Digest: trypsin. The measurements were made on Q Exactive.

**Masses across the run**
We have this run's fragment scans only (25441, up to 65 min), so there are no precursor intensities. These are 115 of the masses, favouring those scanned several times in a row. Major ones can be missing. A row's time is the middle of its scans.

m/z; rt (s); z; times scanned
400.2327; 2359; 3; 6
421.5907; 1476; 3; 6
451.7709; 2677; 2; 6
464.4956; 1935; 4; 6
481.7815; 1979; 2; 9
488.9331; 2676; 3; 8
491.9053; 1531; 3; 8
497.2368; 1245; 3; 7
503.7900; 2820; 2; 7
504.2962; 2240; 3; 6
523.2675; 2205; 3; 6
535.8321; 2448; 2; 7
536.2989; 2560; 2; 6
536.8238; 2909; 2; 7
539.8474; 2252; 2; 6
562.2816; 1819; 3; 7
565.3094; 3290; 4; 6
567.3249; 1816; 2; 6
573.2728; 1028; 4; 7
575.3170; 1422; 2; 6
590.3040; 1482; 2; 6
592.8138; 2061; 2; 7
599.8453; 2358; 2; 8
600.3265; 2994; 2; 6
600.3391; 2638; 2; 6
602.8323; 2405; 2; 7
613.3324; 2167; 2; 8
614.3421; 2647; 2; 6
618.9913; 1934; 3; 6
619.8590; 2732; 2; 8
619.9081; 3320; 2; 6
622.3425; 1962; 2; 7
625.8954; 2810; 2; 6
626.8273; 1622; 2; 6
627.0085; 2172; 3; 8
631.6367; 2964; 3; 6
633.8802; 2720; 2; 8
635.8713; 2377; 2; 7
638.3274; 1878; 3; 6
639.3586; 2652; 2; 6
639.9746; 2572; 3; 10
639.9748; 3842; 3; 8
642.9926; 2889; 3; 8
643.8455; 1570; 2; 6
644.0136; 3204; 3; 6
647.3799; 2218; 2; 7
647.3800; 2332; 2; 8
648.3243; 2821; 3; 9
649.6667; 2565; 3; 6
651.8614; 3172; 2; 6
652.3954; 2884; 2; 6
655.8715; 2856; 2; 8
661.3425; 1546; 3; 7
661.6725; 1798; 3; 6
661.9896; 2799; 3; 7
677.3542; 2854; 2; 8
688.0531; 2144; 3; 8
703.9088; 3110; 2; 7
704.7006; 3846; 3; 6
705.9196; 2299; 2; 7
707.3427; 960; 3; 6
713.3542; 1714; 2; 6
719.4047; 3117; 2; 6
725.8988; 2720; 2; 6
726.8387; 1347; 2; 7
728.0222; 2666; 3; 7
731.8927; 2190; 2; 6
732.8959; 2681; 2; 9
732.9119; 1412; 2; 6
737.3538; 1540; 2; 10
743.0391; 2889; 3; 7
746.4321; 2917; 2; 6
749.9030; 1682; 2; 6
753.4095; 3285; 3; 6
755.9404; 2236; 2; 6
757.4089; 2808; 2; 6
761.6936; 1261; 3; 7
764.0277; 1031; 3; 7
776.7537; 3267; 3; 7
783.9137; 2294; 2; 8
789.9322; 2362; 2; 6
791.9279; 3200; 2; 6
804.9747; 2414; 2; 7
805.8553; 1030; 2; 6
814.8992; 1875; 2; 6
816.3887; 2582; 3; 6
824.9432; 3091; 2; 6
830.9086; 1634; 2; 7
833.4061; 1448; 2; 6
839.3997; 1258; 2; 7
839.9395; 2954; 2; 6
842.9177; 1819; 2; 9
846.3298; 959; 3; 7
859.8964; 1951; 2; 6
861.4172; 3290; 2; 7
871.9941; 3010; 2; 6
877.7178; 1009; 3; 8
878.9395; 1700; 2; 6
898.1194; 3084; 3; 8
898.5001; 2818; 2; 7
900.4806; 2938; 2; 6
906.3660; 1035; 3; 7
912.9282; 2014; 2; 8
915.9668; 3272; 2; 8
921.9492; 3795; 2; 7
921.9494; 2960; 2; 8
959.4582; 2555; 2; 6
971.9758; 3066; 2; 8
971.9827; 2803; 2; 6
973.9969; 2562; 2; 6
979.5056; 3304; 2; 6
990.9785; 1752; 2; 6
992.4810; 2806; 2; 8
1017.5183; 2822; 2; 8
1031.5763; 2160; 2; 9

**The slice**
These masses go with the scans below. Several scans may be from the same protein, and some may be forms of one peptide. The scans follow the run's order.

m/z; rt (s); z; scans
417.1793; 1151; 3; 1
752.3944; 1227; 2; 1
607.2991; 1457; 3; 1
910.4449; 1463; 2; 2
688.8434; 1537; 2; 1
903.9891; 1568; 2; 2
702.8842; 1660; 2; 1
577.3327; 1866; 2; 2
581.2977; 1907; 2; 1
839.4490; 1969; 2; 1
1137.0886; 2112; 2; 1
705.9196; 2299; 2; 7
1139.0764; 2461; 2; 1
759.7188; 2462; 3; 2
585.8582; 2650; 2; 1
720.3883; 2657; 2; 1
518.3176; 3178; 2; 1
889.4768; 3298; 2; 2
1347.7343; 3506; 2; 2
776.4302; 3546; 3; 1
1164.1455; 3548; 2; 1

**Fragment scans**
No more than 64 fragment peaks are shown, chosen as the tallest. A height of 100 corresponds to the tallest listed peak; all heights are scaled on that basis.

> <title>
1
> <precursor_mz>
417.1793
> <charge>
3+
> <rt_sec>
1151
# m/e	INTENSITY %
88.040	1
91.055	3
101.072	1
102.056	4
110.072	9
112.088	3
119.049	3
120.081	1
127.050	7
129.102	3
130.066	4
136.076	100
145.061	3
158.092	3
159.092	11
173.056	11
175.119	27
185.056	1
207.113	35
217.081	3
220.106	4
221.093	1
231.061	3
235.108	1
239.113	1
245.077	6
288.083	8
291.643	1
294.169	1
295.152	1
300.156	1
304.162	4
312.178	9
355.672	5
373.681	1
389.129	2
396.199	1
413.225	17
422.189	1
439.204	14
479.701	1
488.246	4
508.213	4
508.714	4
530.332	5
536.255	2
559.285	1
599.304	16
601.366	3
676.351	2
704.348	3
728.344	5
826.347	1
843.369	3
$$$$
Explained peaks: {"immonium Y": 136.08, "y3^2": 207.11, "y1": 175.12, "y3": 413.23, "y4": 599.30, "immonium W": 159.09, "internal GD": 173.06, "y2": 312.18, "immonium H": 110.07, "internal GDD": 288.08, "internal DE": 245.08, "y5-H2O^2": 355.67, "y5": 728.34, "y8^2+i": 508.71, "y8^2": 508.21, "immonium E": 102.06, "internal GD-CO": 145.06, "immonium R-NH3": 112.09, "internal DD": 231.06, "y6": 843.37, "internal DE-CO": 217.08, "y1-NH3": 158.09, "y6^2": 422.19, "y2-NH3": 295.15, "immonium D": 88.04, "y7^2": 479.70, "y3-NH3": 396.20, "internal YG": 221.09, "internal TH": 239.11, "y6-NH3": 826.35, "y4-NH3^2": 291.64, "b2": 235.11, "y4^2": 300.16, "y2-H2O": 294.17}
Rank 1: AYGDDEWTHR [99%]

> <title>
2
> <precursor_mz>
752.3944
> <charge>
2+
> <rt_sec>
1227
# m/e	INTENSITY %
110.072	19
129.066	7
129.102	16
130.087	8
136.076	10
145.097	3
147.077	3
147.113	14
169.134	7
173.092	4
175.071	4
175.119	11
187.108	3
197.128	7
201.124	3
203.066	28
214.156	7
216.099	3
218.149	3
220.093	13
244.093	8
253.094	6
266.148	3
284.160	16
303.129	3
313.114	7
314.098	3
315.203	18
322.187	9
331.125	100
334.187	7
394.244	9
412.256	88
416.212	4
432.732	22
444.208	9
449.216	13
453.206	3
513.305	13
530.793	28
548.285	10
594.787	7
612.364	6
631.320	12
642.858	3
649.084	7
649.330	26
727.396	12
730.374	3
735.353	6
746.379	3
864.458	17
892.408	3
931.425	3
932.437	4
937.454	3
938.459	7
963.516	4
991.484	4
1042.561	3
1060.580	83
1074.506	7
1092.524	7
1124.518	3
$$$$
Explained peaks: {"b3": 331.13, "y4": 412.26, "y10": 1060.58, "y10^2": 530.79, "b2": 203.07, "internal PVHDVT": 649.33, "y8^2": 432.73, "immonium H": 110.07, "y3": 315.20, "y8": 864.46, "y1-H2O": 129.10, "y1": 147.11, "internal PVHD": 449.22, "y5": 513.31, "y7": 727.40, "internal PVHDV": 548.29, "y4-H2O": 394.24, "b4": 444.21, "internal N(deam)Q": 244.09, "y1-NH3": 130.09, "internal PV": 197.13, "b3-H2O": 313.11, "internal PV-CO": 169.13, "internal PVH": 334.19, "b10": 1092.52, "internal HD": 253.09, "y6": 612.36, "y9": 963.52, "b9": 991.48, "a4": 416.21, "a2": 175.07, "y12-NH3^2": 642.86, "y2": 218.15, "y10-H2O": 1042.56, "internal PPA": 266.15, "b8": 892.41, "a3": 303.13, "b3-NH3": 314.10, "internal HDVT": 453.21, "internal N(deam)Q-CO": 216.10, "y2-NH3": 201.12}
Rank 1: SN(deam)QIPVHDVTPPAK [95%]

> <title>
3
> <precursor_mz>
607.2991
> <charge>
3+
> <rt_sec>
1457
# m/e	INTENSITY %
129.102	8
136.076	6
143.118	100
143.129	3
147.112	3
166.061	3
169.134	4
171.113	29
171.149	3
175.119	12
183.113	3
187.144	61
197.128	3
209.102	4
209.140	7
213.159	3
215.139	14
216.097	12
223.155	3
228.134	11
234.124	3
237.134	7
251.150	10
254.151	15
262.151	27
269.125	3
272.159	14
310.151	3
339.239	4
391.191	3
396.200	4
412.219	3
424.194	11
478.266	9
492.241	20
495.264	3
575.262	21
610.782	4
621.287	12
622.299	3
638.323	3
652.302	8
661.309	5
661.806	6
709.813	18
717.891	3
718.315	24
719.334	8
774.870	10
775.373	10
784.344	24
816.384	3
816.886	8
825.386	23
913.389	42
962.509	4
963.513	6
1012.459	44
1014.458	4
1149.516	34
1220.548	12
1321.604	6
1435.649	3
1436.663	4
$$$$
Explained peaks: {"a2": 143.12, "internal IT-CO": 187.14, "y8": 1012.46, "y7": 913.39, "y9": 1149.52, "b2": 171.11, "y2": 262.15, "y12^2": 718.32, "y6": 784.34, "y14^2": 825.39, "y9^2": 575.26, "y4": 492.24, "y12-NH3^2": 709.81, "b3-H2O": 254.15, "internal IT": 215.14, "b3": 272.16, "y10": 1220.55, "y1": 175.12, "internal NT": 216.10, "y5": 621.29, "internal NTAH": 424.19, "internal IN": 228.13, "y13^2+i": 775.37, "y13^2": 774.87, "y11-H2O^2": 652.30, "y14-NH3^2": 816.89, "internal HV-CO": 209.14, "internal HV": 237.13, "immonium Y": 136.08, "y11^2+i": 661.81, "y11": 1321.60, "y11^2": 661.31, "b8-NH3^2": 396.20, "y10^2": 610.78, "internal AH": 209.10, "y12+i": 1436.66, "y3": 391.19, "y14-H2O^2": 816.38, "internal TAH": 310.15, "internal IT-H2O": 197.13, "y12": 1435.65}
Rank 1: GITINTAHVEYETESR [99%]

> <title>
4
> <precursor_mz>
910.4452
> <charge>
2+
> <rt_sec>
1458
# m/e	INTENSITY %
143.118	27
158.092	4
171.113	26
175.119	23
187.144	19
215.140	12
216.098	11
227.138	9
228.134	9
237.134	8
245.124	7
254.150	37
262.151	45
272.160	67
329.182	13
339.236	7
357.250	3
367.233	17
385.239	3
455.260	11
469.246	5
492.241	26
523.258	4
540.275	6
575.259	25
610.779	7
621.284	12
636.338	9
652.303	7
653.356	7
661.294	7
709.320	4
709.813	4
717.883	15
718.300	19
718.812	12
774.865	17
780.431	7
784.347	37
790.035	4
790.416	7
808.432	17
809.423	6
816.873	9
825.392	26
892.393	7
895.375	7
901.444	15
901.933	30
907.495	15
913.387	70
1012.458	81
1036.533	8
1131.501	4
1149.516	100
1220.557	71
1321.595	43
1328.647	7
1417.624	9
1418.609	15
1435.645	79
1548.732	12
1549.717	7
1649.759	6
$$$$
Same neutral mass as scan 3, in a different charge state and at about the same time. The peaks in common include that scan's y9, y9^2, y10, y10^2, y11, y12, y13^2 and y14^2.
Explained peaks: {"y9": 1149.52, "y8": 1012.46, "y12": 1435.65, "y10": 1220.56, "y7": 913.39, "b3": 272.16, "y2": 262.15, "y11": 1321.60, "b3-H2O": 254.15, "y6": 784.35, "precursor-NH3^2": 901.93, "a2": 143.12, "y4": 492.24, "y14^2": 825.39, "b2": 171.11, "y9^2": 575.26, "y1": 175.12, "internal IT-CO": 187.14, "b8": 808.43, "b4-H2O": 367.23, "y13^2": 774.87, "y12-NH3": 1418.61, "b9": 907.50, "precursor-H2O^2": 901.44, "internal TIN": 329.18, "y5": 621.28, "y13": 1548.73, "internal IT": 215.14, "internal NT": 216.10, "internal IN": 228.13, "y12-H2O": 1417.62, "y14-NH3^2": 816.87, "internal HV": 237.13, "b10": 1036.53, "y2-NH3": 245.12, "y7-H2O": 895.38, "b8-H2O": 790.42, "y11-H2O^2": 652.30, "a8": 780.43, "b7-H2O": 653.36, "b12": 1328.65, "y10^2": 610.78, "y14": 1649.76, "y12-NH3^2": 709.81, "y12-H2O^2": 709.32, "y1-NH3": 158.09, "y9-H2O": 1131.50}
Rank 1: GITINTAHVEYETESR [99%]

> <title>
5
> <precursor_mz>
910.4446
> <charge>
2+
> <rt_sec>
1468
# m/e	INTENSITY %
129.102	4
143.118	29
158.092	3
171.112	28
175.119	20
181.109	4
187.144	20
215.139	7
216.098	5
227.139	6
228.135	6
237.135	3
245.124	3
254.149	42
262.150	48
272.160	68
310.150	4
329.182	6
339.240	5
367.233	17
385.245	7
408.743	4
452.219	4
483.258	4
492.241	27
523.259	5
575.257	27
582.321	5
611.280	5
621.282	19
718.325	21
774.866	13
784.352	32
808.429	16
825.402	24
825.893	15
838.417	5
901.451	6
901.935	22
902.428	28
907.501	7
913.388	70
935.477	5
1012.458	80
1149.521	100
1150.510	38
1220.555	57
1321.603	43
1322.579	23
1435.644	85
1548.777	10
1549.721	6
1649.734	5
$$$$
Same neutral mass as scan 3, at another charge and at about the same time. The peaks in common include that scan's y8, y9, y9^2, y10, y11, y12, y12^2 and y13^2.
Explained peaks: {"y9": 1149.52, "y12": 1435.64, "y8": 1012.46, "y7": 913.39, "b3": 272.16, "y10": 1220.56, "y2": 262.15, "y11": 1321.60, "b3-H2O": 254.15, "y6": 784.35, "a2": 143.12, "b2": 171.11, "y4": 492.24, "y9^2": 575.26, "precursor-NH3^2": 901.94, "y12^2": 718.33, "y1": 175.12, "internal IT-CO": 187.14, "y5": 621.28, "b4-H2O": 367.23, "b8": 808.43, "y13^2": 774.87, "internal IT": 215.14, "b4": 385.25, "b9": 907.50, "internal IN": 228.14, "internal TIN": 329.18, "b6-H2O": 582.32, "internal NT": 216.10, "internal TAH": 310.15, "y1-NH3": 158.09, "internal HV": 237.14, "y2-NH3": 245.12}
Rank 1: GITINTAHVEYETESR [99%]

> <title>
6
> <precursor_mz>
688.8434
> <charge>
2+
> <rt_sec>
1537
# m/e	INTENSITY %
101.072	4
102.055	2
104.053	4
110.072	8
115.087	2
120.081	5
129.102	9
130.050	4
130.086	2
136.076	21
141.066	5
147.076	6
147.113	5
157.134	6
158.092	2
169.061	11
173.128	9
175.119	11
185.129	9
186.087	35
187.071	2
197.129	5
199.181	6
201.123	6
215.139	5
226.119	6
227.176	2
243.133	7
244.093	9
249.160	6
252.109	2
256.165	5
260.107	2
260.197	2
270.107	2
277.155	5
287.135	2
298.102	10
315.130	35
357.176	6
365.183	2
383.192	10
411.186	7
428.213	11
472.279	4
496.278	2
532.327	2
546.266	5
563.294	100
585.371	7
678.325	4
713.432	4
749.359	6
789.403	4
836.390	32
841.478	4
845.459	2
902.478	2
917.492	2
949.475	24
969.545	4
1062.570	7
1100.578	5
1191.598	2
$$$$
Explained peaks: {"y4": 563.29, "b2": 186.09, "b3": 315.13, "y7": 836.39, "y8": 949.48, "immonium Y": 136.08, "y1": 175.12, "b2-NH3": 169.06, "b4": 428.21, "b3-NH3": 298.10, "internal LS-CO": 173.13, "internal NE": 244.09, "b4-NH3": 411.19, "internal EL": 243.13, "y6": 749.36, "internal LS": 201.12, "internal NEL": 357.18, "internal PQ": 226.12, "internal LL-CO": 199.18, "internal EL-CO": 215.14, "y4-NH3": 546.27, "immonium Q": 101.07, "y5": 678.33, "immonium E": 102.06, "a2": 158.09, "a3": 287.14, "internal LL": 227.18, "internal AD": 187.07, "y10": 1191.60}
Rank 1: ANELLSADPQYR [99%]

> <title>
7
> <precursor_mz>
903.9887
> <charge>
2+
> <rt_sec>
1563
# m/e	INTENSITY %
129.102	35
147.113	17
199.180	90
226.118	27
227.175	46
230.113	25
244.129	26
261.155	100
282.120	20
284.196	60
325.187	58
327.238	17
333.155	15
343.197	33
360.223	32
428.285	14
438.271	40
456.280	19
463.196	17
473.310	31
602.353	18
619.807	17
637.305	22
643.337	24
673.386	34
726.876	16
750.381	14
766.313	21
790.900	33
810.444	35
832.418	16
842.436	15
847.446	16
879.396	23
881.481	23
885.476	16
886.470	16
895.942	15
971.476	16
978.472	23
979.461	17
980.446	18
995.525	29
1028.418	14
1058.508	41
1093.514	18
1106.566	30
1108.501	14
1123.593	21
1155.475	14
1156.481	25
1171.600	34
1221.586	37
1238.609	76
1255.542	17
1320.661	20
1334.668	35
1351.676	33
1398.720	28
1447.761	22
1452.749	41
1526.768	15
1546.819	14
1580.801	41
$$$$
Explained peaks: {"y2": 261.16, "a2": 199.18, "y11": 1238.61, "b3": 284.20, "b2": 227.18, "y15": 1580.80, "y13": 1452.75, "b5-H2O": 438.27, "y11-NH3": 1221.59, "y7": 810.44, "y1-H2O": 129.10, "b13": 1334.67, "y6": 673.39, "y3-NH3": 343.20, "y15^2": 790.90, "y3": 360.22, "y4": 473.31, "y10-NH3": 1106.57, "y9": 995.53, "y2-NH3": 244.13, "internal GAT": 230.11, "y8": 881.48, "b14": 1447.76, "y10": 1123.59, "b5": 456.28, "y5": 602.35, "y1": 147.11, "y11^2": 619.81, "y13^2": 726.88, "y16^2": 847.45, "b15": 1546.82, "a5": 428.29}
Rank 1: ILGATIDQNAHAELVNK [99%]

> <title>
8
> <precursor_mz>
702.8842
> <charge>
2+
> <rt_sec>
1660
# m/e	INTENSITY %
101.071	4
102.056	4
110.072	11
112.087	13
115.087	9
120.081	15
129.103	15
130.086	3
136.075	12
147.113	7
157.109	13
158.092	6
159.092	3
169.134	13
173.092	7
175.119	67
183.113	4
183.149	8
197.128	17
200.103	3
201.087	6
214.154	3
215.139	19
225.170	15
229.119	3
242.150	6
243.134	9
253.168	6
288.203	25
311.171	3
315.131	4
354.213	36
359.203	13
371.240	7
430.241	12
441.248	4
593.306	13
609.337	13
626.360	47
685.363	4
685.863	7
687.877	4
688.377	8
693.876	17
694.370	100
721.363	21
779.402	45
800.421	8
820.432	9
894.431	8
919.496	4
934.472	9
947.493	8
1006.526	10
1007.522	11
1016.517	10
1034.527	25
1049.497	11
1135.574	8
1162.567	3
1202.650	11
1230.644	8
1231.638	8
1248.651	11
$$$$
Explained peaks: {"precursor-NH3^2": 694.37, "y1": 175.12, "b5": 626.36, "y7": 779.40, "y3-NH3": 354.21, "b9": 1034.53, "precursor-H2O^2": 693.88, "internal PV": 197.13, "immonium F": 120.08, "internal PV-CO": 169.13, "b5-NH3": 609.34, "y1-H2O": 157.11, "immonium R-NH3": 112.09, "y11": 1248.65, "y9": 1007.52, "a11": 1202.65, "a9": 1006.53, "b9-H2O": 1016.52, "y11-NH3": 1231.64, "b8": 947.49, "b7": 800.42, "b11": 1230.64, "y8": 894.43, "y10": 1135.57, "y3": 371.24, "b2-NH3": 253.17, "internal LQ": 242.15, "y1-NH3": 158.09, "a8": 919.50, "y4-NH3": 441.25, "immonium Q": 101.07, "internal LQ-CO": 214.15, "internal LD": 229.12}
Rank 1: RLQLDSSFSPVR [99%]

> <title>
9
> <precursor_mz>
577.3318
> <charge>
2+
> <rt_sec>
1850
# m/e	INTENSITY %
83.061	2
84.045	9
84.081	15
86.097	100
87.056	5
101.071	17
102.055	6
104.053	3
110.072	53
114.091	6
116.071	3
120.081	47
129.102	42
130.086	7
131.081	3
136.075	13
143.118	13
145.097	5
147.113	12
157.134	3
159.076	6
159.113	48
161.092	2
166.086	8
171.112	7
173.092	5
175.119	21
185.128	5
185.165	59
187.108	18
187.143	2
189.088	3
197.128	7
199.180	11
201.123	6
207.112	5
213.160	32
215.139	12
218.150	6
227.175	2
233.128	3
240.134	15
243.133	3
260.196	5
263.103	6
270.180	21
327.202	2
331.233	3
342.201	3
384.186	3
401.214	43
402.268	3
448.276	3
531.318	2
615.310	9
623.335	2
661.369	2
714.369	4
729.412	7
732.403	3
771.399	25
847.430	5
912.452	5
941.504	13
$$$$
Explained peaks: {"immonium L/I": 86.10, "a2": 185.17, "y3": 401.21, "b2": 213.16, "y7": 771.40, "b3": 270.18, "y1": 175.12, "internal GI-CO": 143.12, "y9": 941.50, "immonium E-H2O": 84.05, "y5": 615.31, "internal GI": 171.11, "immonium E": 102.06, "y3-NH3": 384.19, "internal VGIG": 327.20}
Rank 1: LVGIGVVDPER [99%]

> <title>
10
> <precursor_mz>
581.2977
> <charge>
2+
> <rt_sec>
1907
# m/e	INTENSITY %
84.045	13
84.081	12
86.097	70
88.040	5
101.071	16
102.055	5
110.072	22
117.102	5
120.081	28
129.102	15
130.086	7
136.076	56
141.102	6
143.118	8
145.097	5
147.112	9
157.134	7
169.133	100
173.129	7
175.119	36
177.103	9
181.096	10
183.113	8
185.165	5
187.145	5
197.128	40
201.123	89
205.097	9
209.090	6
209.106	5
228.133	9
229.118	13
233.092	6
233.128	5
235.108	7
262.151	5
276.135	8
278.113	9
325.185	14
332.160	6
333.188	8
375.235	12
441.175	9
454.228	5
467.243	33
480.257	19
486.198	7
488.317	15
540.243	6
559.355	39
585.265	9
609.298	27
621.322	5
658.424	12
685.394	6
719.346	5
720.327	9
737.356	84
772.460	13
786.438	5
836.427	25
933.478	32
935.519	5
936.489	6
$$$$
Explained peaks: {"internal PV-CO": 169.13, "a2": 201.12, "y6": 737.36, "immonium L/I": 86.10, "internal PV": 197.13, "y1": 175.12, "y8^2": 467.24, "y8": 933.48, "immonium F": 120.08, "y5": 609.30, "y7": 836.43, "y4": 480.26, "immonium Q": 101.07, "internal PVQ": 325.19, "immonium E-H2O": 84.05, "b2": 229.12, "y6-NH3": 720.33, "internal VQ": 228.13, "y3": 333.19, "internal PVQE": 454.23, "y2": 262.15, "a1": 88.04, "y6-H2O": 719.35, "immonium E": 102.06}
Rank 1: DLPVQEFASR [99%]

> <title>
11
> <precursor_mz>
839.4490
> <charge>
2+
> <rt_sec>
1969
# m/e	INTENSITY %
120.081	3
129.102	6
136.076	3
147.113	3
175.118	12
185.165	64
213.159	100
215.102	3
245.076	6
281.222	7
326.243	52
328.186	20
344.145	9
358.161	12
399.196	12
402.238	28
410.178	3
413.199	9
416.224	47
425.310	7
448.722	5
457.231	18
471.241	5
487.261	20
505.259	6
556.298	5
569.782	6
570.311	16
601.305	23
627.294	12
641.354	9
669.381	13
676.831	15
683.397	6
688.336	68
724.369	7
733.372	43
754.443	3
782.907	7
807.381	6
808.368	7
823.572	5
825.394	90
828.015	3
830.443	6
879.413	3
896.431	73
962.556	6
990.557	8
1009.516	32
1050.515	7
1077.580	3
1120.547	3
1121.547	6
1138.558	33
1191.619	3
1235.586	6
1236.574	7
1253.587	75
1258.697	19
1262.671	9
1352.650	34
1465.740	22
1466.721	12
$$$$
Explained peaks: {"b2": 213.16, "y8": 825.39, "y12": 1253.59, "y9": 896.43, "y7": 688.34, "a2": 185.17, "b3": 326.24, "y4": 416.22, "y14^2": 733.37, "y13": 1352.65, "y11": 1138.56, "y10": 1009.52, "y6": 601.31, "y14": 1465.74, "y5": 487.26, "internal LVD": 328.19, "internal LVDE": 457.23, "y13^2": 676.83, "b6": 669.38, "internal DEL": 358.16, "y4-NH3": 399.20, "y12^2": 627.29, "y1": 175.12, "b12": 1262.67, "y8^2": 413.20, "internal VDE": 344.15, "b9": 990.56, "y15^2": 782.91, "y14-H2O^2": 724.37, "b4": 425.31, "y8-NH3": 808.37, "y11^2": 569.78, "y10^2": 505.26, "precursor-H2O^2": 830.44, "internal DE": 245.08, "y8-H2O": 807.38, "y9^2": 448.72, "y11-H2O": 1120.55, "internal AHSN": 410.18, "y9-NH3": 879.41, "internal VD": 215.10}
Rank 1: LVLVDELAHSNAPGSR [99%]

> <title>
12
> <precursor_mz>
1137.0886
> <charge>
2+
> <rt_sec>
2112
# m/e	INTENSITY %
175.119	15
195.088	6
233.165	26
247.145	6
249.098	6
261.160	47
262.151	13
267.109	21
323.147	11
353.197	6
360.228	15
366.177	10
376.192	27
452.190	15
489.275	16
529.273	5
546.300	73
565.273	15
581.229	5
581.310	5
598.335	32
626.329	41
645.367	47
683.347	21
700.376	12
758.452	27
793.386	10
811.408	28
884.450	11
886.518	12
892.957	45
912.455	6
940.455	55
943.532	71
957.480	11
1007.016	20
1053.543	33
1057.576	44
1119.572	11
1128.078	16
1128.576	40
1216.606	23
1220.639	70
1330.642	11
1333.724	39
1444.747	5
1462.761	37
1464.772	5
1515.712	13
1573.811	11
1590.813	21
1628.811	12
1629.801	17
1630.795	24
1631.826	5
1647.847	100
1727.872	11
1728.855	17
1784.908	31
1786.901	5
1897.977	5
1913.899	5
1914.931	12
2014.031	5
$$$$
Explained peaks: {"y15": 1647.85, "y5": 546.30, "y9": 943.53, "y11": 1220.64, "b8": 940.46, "y6": 645.37, "b2": 261.16, "b16^2": 892.96, "y10": 1057.58, "b5": 626.33, "precursor-NH3^2": 1128.58, "y12": 1333.72, "y13": 1462.76, "b9": 1053.54, "a5": 598.34, "b16": 1784.91, "b7": 811.41, "y3": 376.19, "y7": 758.45, "a2": 233.17, "y15-NH3": 1630.80, "b10": 1216.61, "b6": 683.35, "y14": 1590.81, "internal EH": 267.11, "y18^2": 1007.02, "b14+i": 1629.80, "b4": 489.28, "precursor-H2O^2": 1128.08, "y1": 175.12, "b3": 360.23, "internal EHGQ": 452.19, "b13": 1515.71, "y2": 262.15, "b14": 1628.81, "y8": 886.52, "internal HGQ": 323.15, "b15": 1727.87, "b16-NH3^2": 884.45, "y14-NH3": 1573.81, "b11": 1330.64, "y17^2": 957.48, "internal VEH": 366.18, "internal EH-H2O": 249.10, "a8": 912.46, "internal FV": 247.15, "internal HG": 195.09, "y5-NH3": 529.27, "b17": 1897.98, "y13-H2O": 1444.75}
Rank 1: LFVEHGQEIYNGQIVGLNSR [99%]

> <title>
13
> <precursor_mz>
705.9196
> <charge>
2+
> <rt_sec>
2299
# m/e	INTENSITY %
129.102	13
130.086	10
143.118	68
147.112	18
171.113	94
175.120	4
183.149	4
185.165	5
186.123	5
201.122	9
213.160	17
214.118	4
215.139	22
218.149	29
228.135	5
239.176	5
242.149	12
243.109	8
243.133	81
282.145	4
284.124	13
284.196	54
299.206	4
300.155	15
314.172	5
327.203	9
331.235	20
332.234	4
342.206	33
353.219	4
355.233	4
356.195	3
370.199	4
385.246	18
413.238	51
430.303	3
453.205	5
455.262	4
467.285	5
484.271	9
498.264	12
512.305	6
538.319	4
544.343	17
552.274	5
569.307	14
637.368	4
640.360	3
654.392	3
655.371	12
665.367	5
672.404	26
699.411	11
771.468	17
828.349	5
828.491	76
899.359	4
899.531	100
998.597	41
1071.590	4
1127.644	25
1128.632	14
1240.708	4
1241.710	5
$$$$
Explained peaks: {"y9": 899.53, "b2": 171.11, "internal LE": 243.13, "y8": 828.49, "a2": 143.12, "b3": 284.20, "b4": 413.24, "y10": 998.60, "y2": 218.15, "y6": 672.40, "y11": 1127.64, "internal LE-CO": 215.14, "y3": 331.24, "a4": 385.25, "y1": 147.11, "y5": 544.34, "internal VL": 213.16, "y7": 771.47, "internal EVA": 300.16, "y1-H2O": 129.10, "y6-NH3": 655.37, "y1-NH3": 130.09, "y2-NH3": 201.12, "internal NVL": 327.20, "internal QN": 243.11, "b5": 512.31, "y12+i": 1241.71, "internal VL-CO": 185.17, "internal VQ": 228.14, "internal NV-CO": 186.12, "y12": 1240.71, "internal EVA-H2O": 282.15, "internal NV": 214.12, "internal QNVL": 455.26, "b7": 640.36, "internal AGVQ": 356.20, "y4": 430.30}
Rank 1: AVLEVAGVQNVLAK [99%]

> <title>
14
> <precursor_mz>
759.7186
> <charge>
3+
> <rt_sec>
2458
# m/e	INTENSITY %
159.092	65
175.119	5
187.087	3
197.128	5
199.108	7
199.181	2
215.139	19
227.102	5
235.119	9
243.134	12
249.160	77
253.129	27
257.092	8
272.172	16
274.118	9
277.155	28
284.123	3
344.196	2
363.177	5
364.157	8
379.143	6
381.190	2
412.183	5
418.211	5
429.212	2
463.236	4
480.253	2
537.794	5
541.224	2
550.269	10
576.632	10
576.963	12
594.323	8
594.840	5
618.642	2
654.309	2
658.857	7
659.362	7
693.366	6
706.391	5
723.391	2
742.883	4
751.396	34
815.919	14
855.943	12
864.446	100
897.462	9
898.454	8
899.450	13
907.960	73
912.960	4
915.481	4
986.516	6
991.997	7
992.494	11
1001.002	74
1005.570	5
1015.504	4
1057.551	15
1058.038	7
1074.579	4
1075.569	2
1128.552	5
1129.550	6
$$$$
Explained peaks: {"y15^2": 864.45, "a2": 249.16, "y17^2": 1001.00, "y16^2": 907.96, "immonium W": 159.09, "y13^2": 751.40, "b2": 277.16, "internal EI-CO": 215.14, "y2": 272.17, "y18^2": 1057.55, "y14^2": 815.92, "y16-NH3^2": 899.45, "internal EI": 243.13, "y17-NH3^2": 992.49, "b4": 550.27, "internal WS": 274.12, "y11^2+i": 659.36, "y11^2": 658.86, "internal PE-CO": 199.11, "y17-H2O^2": 992.00, "y8-NH3": 986.52, "y1": 175.12, "internal PE": 227.10, "y9^2": 537.79, "internal PEGQ": 412.18, "y9": 1074.58, "b3": 463.24, "y7-NH3": 915.48, "y13-NH3^2": 742.88, "internal PEG": 284.12, "internal PEGQEI": 654.31, "internal PEGQE": 541.22}
Rank 1: YLWSPEGQEIAANNYLRPR [99%]

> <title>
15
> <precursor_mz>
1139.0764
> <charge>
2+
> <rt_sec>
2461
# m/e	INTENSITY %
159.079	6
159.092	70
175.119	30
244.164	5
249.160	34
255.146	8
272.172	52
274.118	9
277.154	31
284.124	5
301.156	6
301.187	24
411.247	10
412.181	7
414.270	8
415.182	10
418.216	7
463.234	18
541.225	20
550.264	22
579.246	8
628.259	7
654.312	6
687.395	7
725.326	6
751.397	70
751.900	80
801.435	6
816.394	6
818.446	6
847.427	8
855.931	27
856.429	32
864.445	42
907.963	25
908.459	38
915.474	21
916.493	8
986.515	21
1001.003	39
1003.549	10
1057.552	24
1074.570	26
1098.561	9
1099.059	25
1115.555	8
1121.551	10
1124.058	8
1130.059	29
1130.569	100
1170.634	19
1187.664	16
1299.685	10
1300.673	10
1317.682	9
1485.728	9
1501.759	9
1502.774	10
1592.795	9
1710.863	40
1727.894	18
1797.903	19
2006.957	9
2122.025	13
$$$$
Same neutral mass as scan 14, in a different charge state and at about the same time. The peaks in common include that scan's y1, y2, y9, y13^2, y15^2, y16^2, y17^2 and y18^2.
Explained peaks: {"precursor-NH3^2": 1130.57, "y13^2+i": 751.90, "immonium W": 159.09, "y13^2": 751.40, "y2": 272.17, "y15^2": 864.45, "y15-NH3": 1710.86, "y17^2": 1001.00, "y16^2+i": 908.46, "a2": 249.16, "y15-NH3^2+i": 856.43, "b2": 277.15, "y1": 175.12, "precursor-H2O^2": 1130.06, "y15-NH3^2": 855.93, "y9": 1074.57, "y16^2": 907.96, "y18^2": 1057.55, "b4": 550.26, "y7-NH3": 915.47, "y8-NH3": 986.52, "internal PEGQE": 541.23, "y16-NH3": 1797.90, "y10-NH3": 1170.63, "y15": 1727.89, "b3": 463.23, "y10": 1187.66, "y11-NH3": 1299.69, "y8": 1003.55, "y3-NH3": 411.25, "internal WS": 274.12, "y2-NH3": 255.15, "y5-NH3": 687.40, "internal PEGQ": 412.18, "y6-NH3": 801.44, "internal PEGQEI": 654.31, "internal PEG": 284.12}
Rank 1: YLWSPEGQEIAANNYLRPR [99%]

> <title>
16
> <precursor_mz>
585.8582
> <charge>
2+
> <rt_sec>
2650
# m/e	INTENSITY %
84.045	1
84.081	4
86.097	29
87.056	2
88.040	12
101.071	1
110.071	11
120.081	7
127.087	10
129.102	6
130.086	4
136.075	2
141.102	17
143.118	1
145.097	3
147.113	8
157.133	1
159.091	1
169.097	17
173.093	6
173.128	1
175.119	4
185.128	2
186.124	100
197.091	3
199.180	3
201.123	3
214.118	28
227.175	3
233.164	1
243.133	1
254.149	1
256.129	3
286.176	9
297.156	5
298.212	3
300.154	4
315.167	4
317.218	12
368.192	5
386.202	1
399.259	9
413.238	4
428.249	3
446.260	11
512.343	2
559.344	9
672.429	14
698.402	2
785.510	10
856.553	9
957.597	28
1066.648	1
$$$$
Explained peaks: {"a2": 186.12, "immonium L/I": 86.10, "y9": 957.60, "b2": 214.12, "y6": 672.43, "y3": 317.22, "y4": 446.26, "y7": 785.51, "y8": 856.55, "y5": 559.34, "internal TAIL": 399.26, "internal TAI": 286.18, "y1": 147.11, "internal TA": 173.09, "y1-H2O": 129.10, "b4-H2O": 368.19, "b3-H2O": 297.16, "internal LEG": 300.15, "internal LLEG": 413.24, "b3": 315.17, "immonium K-NH3": 84.08, "y1-NH3": 130.09, "internal IL-CO": 199.18, "internal TA-CO": 145.10, "internal IL": 227.18, "y4-H2O": 428.25, "internal VT": 201.12, "b2-NH3": 197.09, "internal AIL": 298.21, "a1": 87.06, "internal AI": 185.13, "immonium E-H2O": 84.05, "internal AI-CO": 157.13, "internal LE": 243.13, "internal VT-CO": 173.13, "b4": 386.20}
Rank 1: NVTAILLEGLK [99%]

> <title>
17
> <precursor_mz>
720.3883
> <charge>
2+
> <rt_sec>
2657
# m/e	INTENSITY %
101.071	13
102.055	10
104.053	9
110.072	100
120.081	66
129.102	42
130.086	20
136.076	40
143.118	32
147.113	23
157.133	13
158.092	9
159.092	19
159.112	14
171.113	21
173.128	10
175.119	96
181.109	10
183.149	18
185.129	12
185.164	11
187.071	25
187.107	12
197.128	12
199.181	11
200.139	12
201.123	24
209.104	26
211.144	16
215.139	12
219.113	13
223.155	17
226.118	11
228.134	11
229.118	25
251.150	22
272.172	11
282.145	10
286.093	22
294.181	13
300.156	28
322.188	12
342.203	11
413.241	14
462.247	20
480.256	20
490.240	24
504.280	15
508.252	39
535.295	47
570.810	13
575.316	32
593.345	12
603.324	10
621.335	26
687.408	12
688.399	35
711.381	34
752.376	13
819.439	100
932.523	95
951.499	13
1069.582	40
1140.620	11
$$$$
Explained peaks: {"y7": 819.44, "immonium H": 110.07, "y1": 175.12, "y8": 932.52, "y9^2": 535.30, "y9": 1069.58, "b5": 508.25, "y6": 688.40, "precursor-H2O^2": 711.38, "internal GL-CO": 143.12, "y5": 575.32, "b3": 300.16, "b6": 621.34, "internal AH": 209.10, "b2": 187.07, "internal LD": 229.12, "b5-H2O": 490.24, "internal LD-CO": 201.12, "internal HL": 251.15, "internal GL": 171.11, "a5": 480.26, "internal HL-CO": 223.16, "y4": 504.28, "b7": 752.38, "y10^2": 570.81, "internal LA-CO": 157.13, "internal TL-H2O": 197.13, "internal LA": 185.13, "internal LAH": 322.19, "internal TL": 215.14, "y10": 1140.62, "b6-H2O": 603.32, "b3-H2O": 282.15, "a1": 102.06, "internal AH-CO": 181.11, "immonium M": 104.05, "y1-NH3": 158.09}
Rank 1: EGLAHLMLATLDR [99%]

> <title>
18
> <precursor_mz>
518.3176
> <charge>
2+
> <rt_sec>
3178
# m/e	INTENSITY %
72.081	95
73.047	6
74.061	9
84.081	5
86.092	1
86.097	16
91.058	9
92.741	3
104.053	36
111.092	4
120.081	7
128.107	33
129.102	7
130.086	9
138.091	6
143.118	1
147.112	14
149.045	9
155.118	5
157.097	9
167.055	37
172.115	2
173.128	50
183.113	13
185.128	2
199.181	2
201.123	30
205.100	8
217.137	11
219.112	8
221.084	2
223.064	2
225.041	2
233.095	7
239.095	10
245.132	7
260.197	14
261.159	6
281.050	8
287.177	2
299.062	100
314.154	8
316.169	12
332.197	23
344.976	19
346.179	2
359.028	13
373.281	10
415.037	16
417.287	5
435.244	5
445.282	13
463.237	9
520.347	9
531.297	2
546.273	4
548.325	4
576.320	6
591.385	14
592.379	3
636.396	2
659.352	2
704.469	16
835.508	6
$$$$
Explained peaks: {"immonium V": 72.08, "a2": 173.13, "immonium M": 104.05, "b2": 201.12, "internal LAF": 332.20, "immonium L/I": 86.10, "y6": 704.47, "y2": 260.20, "y5": 591.39, "y1": 147.11, "b2-H2O": 183.11, "internal LAFL": 445.28, "internal MLA": 316.17, "internal ML-CO": 217.14, "y3": 373.28, "immonium T": 74.06, "y4": 520.35, "y1-NH3": 130.09, "internal MLAF": 463.24, "b3-H2O": 314.15, "internal TM-CO": 205.10, "internal AF": 219.11, "y1-H2O": 129.10, "internal TM": 233.10, "immonium F": 120.08, "internal ML": 245.13, "y7": 835.51, "internal FL": 261.16, "immonium K-NH3": 84.08, "internal TML": 346.18, "internal LA": 185.13}
Rank 1: VTMLAFLIK [99%]

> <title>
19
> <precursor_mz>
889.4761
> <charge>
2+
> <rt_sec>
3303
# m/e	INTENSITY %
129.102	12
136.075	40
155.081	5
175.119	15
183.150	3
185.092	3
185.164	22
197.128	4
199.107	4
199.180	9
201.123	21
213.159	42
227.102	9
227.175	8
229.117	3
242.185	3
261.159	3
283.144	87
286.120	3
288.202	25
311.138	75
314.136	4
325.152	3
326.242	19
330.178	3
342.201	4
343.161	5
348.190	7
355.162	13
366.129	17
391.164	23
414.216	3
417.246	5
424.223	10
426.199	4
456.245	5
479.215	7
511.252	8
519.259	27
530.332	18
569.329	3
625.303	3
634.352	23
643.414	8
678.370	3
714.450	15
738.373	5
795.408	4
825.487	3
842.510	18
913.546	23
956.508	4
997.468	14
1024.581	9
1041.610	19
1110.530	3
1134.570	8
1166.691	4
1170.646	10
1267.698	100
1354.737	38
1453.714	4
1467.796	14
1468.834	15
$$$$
Explained peaks: {"y11": 1267.70, "a2": 283.14, "b2": 311.14, "immonium Y": 136.08, "y12": 1354.74, "y2": 288.20, "y8": 913.55, "y11^2": 634.35, "internal LS": 201.12, "y9": 1041.61, "y4": 530.33, "y7": 842.51, "y6": 714.45, "y1": 175.12, "internal PEQ": 355.16, "b3": 424.22, "y10": 1170.65, "internal IL-CO": 199.18, "internal PE": 227.10, "y9-NH3": 1024.58, "y5": 643.41, "b4": 511.25, "internal IL": 227.18, "internal FLS": 348.19, "y3": 417.25, "internal PE-CO": 199.11, "internal PEQA": 426.20, "internal SPE": 314.14, "internal SP": 185.09, "internal FL": 261.16, "y7-NH3": 825.49, "internal FLS-H2O": 330.18}
Rank 1: YFLSPEQAQAILELR [99%]

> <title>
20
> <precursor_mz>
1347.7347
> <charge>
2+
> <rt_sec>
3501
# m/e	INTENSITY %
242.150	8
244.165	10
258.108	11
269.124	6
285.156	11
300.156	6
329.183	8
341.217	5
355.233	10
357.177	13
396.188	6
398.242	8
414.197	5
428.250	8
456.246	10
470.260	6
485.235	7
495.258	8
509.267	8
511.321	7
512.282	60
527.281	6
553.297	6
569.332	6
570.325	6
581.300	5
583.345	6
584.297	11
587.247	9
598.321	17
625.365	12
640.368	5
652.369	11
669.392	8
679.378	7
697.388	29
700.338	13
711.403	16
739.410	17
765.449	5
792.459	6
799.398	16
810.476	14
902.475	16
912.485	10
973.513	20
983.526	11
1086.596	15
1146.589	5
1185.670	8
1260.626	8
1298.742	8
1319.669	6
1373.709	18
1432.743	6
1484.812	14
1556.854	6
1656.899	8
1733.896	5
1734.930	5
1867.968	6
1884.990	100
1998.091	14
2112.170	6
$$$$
Explained peaks: {"y18": 1884.99, "b7": 697.39, "y9": 973.51, "y8": 902.48, "y10": 1086.60, "y14": 1484.81, "b8": 810.48, "y19": 1998.09, "b4": 357.18, "internal GVQ": 285.16, "internal AEG": 258.11, "b6": 584.30, "y2": 244.17, "internal QLL": 355.23, "b5": 456.25, "internal PMTAGE": 587.25, "a7": 669.39, "internal QL": 242.15, "y16": 1656.90, "a4": 329.18, "y11": 1185.67, "internal GVQL": 398.24, "a5": 428.25, "y12": 1298.74, "b7-H2O": 679.38, "y18-NH3": 1867.97, "b3": 300.16, "b8-H2O": 792.46, "internal GNP": 269.12, "internal VQL": 341.22, "internal EGVQ": 414.20}
Rank 1: VAEGVQLLPMTAGEIVLAFNLP(ox)GNPK [95%]

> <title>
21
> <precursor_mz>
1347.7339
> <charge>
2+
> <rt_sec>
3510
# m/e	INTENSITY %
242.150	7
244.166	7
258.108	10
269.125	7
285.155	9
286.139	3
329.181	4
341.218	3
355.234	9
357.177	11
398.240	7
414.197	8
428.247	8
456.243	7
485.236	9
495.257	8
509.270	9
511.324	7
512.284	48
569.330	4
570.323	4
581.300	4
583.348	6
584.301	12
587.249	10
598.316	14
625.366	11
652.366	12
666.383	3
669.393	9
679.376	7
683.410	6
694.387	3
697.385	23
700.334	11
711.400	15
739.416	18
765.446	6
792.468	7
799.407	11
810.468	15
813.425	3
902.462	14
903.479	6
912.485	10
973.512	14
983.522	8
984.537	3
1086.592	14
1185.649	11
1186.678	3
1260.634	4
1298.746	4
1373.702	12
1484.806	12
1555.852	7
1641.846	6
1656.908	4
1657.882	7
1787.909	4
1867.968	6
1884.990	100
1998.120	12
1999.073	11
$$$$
Same precursor as scan 20 and at about the same time. Recurring here: scan 20's y8, y9, y10, y11, y12, y14, y16 and y18.
Explained peaks: {"y18": 1884.99, "b7": 697.39, "b8": 810.47, "y8": 902.46, "y9": 973.51, "y10": 1086.59, "y14": 1484.81, "b6": 584.30, "y11": 1185.65, "b4": 357.18, "internal AEG": 258.11, "internal PMTAGE": 587.25, "internal GVQ": 285.16, "a7": 669.39, "internal QLL": 355.23, "internal EGVQ": 414.20, "a5": 428.25, "y2": 244.17, "internal GVQL": 398.24, "internal QL": 242.15, "y15": 1555.85, "b8-H2O": 792.47, "internal GNP": 269.13, "b7-H2O": 679.38, "b5": 456.24, "y18-NH3": 1867.97, "a4": 329.18, "y17": 1787.91, "y12": 1298.75, "y16": 1656.91, "internal VQL": 341.22, "internal EGV": 286.14}
Rank 1: VAEGVQLLPMTAGEIVLAFNLP(ox)GNPK [95%]

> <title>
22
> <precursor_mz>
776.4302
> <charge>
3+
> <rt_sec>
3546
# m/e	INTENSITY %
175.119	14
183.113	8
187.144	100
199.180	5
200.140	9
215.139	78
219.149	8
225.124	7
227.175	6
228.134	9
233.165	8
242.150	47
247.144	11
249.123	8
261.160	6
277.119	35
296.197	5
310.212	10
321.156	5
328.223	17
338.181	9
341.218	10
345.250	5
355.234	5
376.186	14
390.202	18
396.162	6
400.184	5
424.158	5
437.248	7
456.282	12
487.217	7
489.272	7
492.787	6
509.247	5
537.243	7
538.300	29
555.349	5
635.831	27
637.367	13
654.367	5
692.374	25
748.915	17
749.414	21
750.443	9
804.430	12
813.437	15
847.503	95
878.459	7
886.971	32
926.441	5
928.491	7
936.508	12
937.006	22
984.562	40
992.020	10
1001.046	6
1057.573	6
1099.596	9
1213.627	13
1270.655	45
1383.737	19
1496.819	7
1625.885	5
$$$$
Explained peaks: {"a2": 187.14, "y7": 847.50, "b2": 215.14, "internal LQ": 242.15, "y11": 1270.66, "y8": 984.56, "internal FE": 277.12, "y15^2": 886.97, "y4": 538.30, "y11^2": 635.83, "y12^2": 692.37, "b17-H2O^2": 937.01, "y13^2+i": 749.41, "y12": 1383.74, "internal FEL": 390.20, "y13^2": 748.92, "b3": 328.22, "y14^2": 813.44, "internal VFE": 376.19, "y1": 175.12, "y5": 637.37, "y10": 1213.63, "y16^2": 936.51, "y14-H2O^2": 804.43, "b4": 456.28, "internal VF": 247.14, "y17-NH3^2": 992.02, "b3-H2O": 310.21, "internal LQV": 341.22, "internal QV": 228.13, "y9": 1099.60, "y6": 750.44, "y2": 338.18, "internal QV-CO": 200.14, "internal FE-CO": 249.12, "internal VF-CO": 219.15, "y15-NH3^2": 878.46, "y13": 1496.82, "internal VFEL": 489.27, "y3": 437.25, "y8^2": 492.79, "internal LL": 227.18, "y2-NH3": 321.16, "internal GNDH": 424.16, "internal LL-CO": 199.18, "internal LLQ": 355.23, "b5": 555.35, "internal LGND": 400.18}
Rank 1: TLLQVFELLGNDHPLVTVYR [99%]

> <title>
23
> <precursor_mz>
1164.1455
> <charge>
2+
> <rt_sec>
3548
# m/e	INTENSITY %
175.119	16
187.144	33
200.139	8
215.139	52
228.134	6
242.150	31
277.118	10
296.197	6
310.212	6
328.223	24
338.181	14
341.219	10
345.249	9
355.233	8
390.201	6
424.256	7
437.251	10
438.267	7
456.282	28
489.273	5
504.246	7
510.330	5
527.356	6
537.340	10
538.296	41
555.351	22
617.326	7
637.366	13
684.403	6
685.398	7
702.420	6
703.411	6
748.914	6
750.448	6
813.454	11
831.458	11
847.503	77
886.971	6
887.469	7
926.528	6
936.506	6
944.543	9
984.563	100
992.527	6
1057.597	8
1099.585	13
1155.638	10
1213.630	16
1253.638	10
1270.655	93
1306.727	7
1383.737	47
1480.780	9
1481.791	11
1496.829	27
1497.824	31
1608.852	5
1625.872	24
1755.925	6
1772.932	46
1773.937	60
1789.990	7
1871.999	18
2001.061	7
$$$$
Same neutral mass as scan 22, at another charge and at about the same time. Shared peaks include that scan's y9, y10, y11, y12, y13, y13^2, y15^2 and y16^2.
Explained peaks: {"y8": 984.56, "y11": 1270.66, "y7": 847.50, "y15+i": 1773.94, "b2": 215.14, "y12": 1383.74, "y15": 1772.93, "y4": 538.30, "a2": 187.14, "y13+i": 1497.82, "internal LQ": 242.15, "b4": 456.28, "y13": 1496.83, "b3": 328.22, "y14": 1625.87, "b5": 555.35, "y16": 1872.00, "y1": 175.12, "y10": 1213.63, "y2": 338.18, "y5": 637.37, "y9": 1099.59, "b7-H2O": 813.45, "b7": 831.46, "b13+i": 1481.79, "internal LQV": 341.22, "y3": 437.25, "b5-H2O": 537.34, "precursor-NH3^2": 1155.64, "internal FE": 277.12, "y11-NH3": 1253.64, "b13": 1480.78, "b8": 944.54, "internal LLQ": 355.23, "internal QV-CO": 200.14, "b6-NH3": 685.40, "y15^2+i": 887.47, "b4-H2O": 438.27, "internal QVFE": 504.25, "b16": 1789.99, "b3-H2O": 310.21, "y15^2": 886.97, "internal FEL": 390.20, "b8-H2O": 926.53, "b6-H2O": 684.40, "b6": 702.42, "y16^2": 936.51, "a5": 527.36, "internal QV": 228.13, "y6": 750.45, "y13^2": 748.91, "internal VFEL": 489.27, "y14-NH3": 1608.85, "internal PLVTV": 510.33}
Rank 1: TLLQVFELLGNDHPLVTVYR [99%]

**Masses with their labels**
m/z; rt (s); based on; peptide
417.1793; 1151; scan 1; AYGDDEWTHR
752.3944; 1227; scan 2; SN(deam)QIPVHDVTPPAK
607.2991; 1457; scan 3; GITINTAHVEYETESR
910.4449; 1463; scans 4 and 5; GITINTAHVEYETESR
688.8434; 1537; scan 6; ANELLSADPQYR
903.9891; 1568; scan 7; ILGATIDQNAHAELVNK
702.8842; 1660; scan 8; RLQLDSSFSPVR
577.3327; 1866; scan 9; LVGIGVVDPER
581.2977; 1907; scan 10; DLPVQEFASR
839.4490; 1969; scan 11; LVLVDELAHSNAPGSR
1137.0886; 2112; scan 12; LFVEHGQEIYNGQIVGLNSR
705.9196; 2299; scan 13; AVLEVAGVQNVLAK
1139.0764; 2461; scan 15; YLWSPEGQEIAANNYLRPR
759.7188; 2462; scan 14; YLWSPEGQEIAANNYLRPR
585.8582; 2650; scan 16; NVTAILLEGLK
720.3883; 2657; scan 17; EGLAHLMLATLDR
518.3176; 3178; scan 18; VTMLAFLIK
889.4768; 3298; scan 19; YFLSPEQAQAILELR
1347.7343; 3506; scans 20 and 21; VAEGVQLLPMTAGEIVLAFNLP(ox)GNPK
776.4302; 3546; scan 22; TLLQVFELLGNDHPLVTVYR
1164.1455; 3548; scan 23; TLLQVFELLGNDHPLVTVYR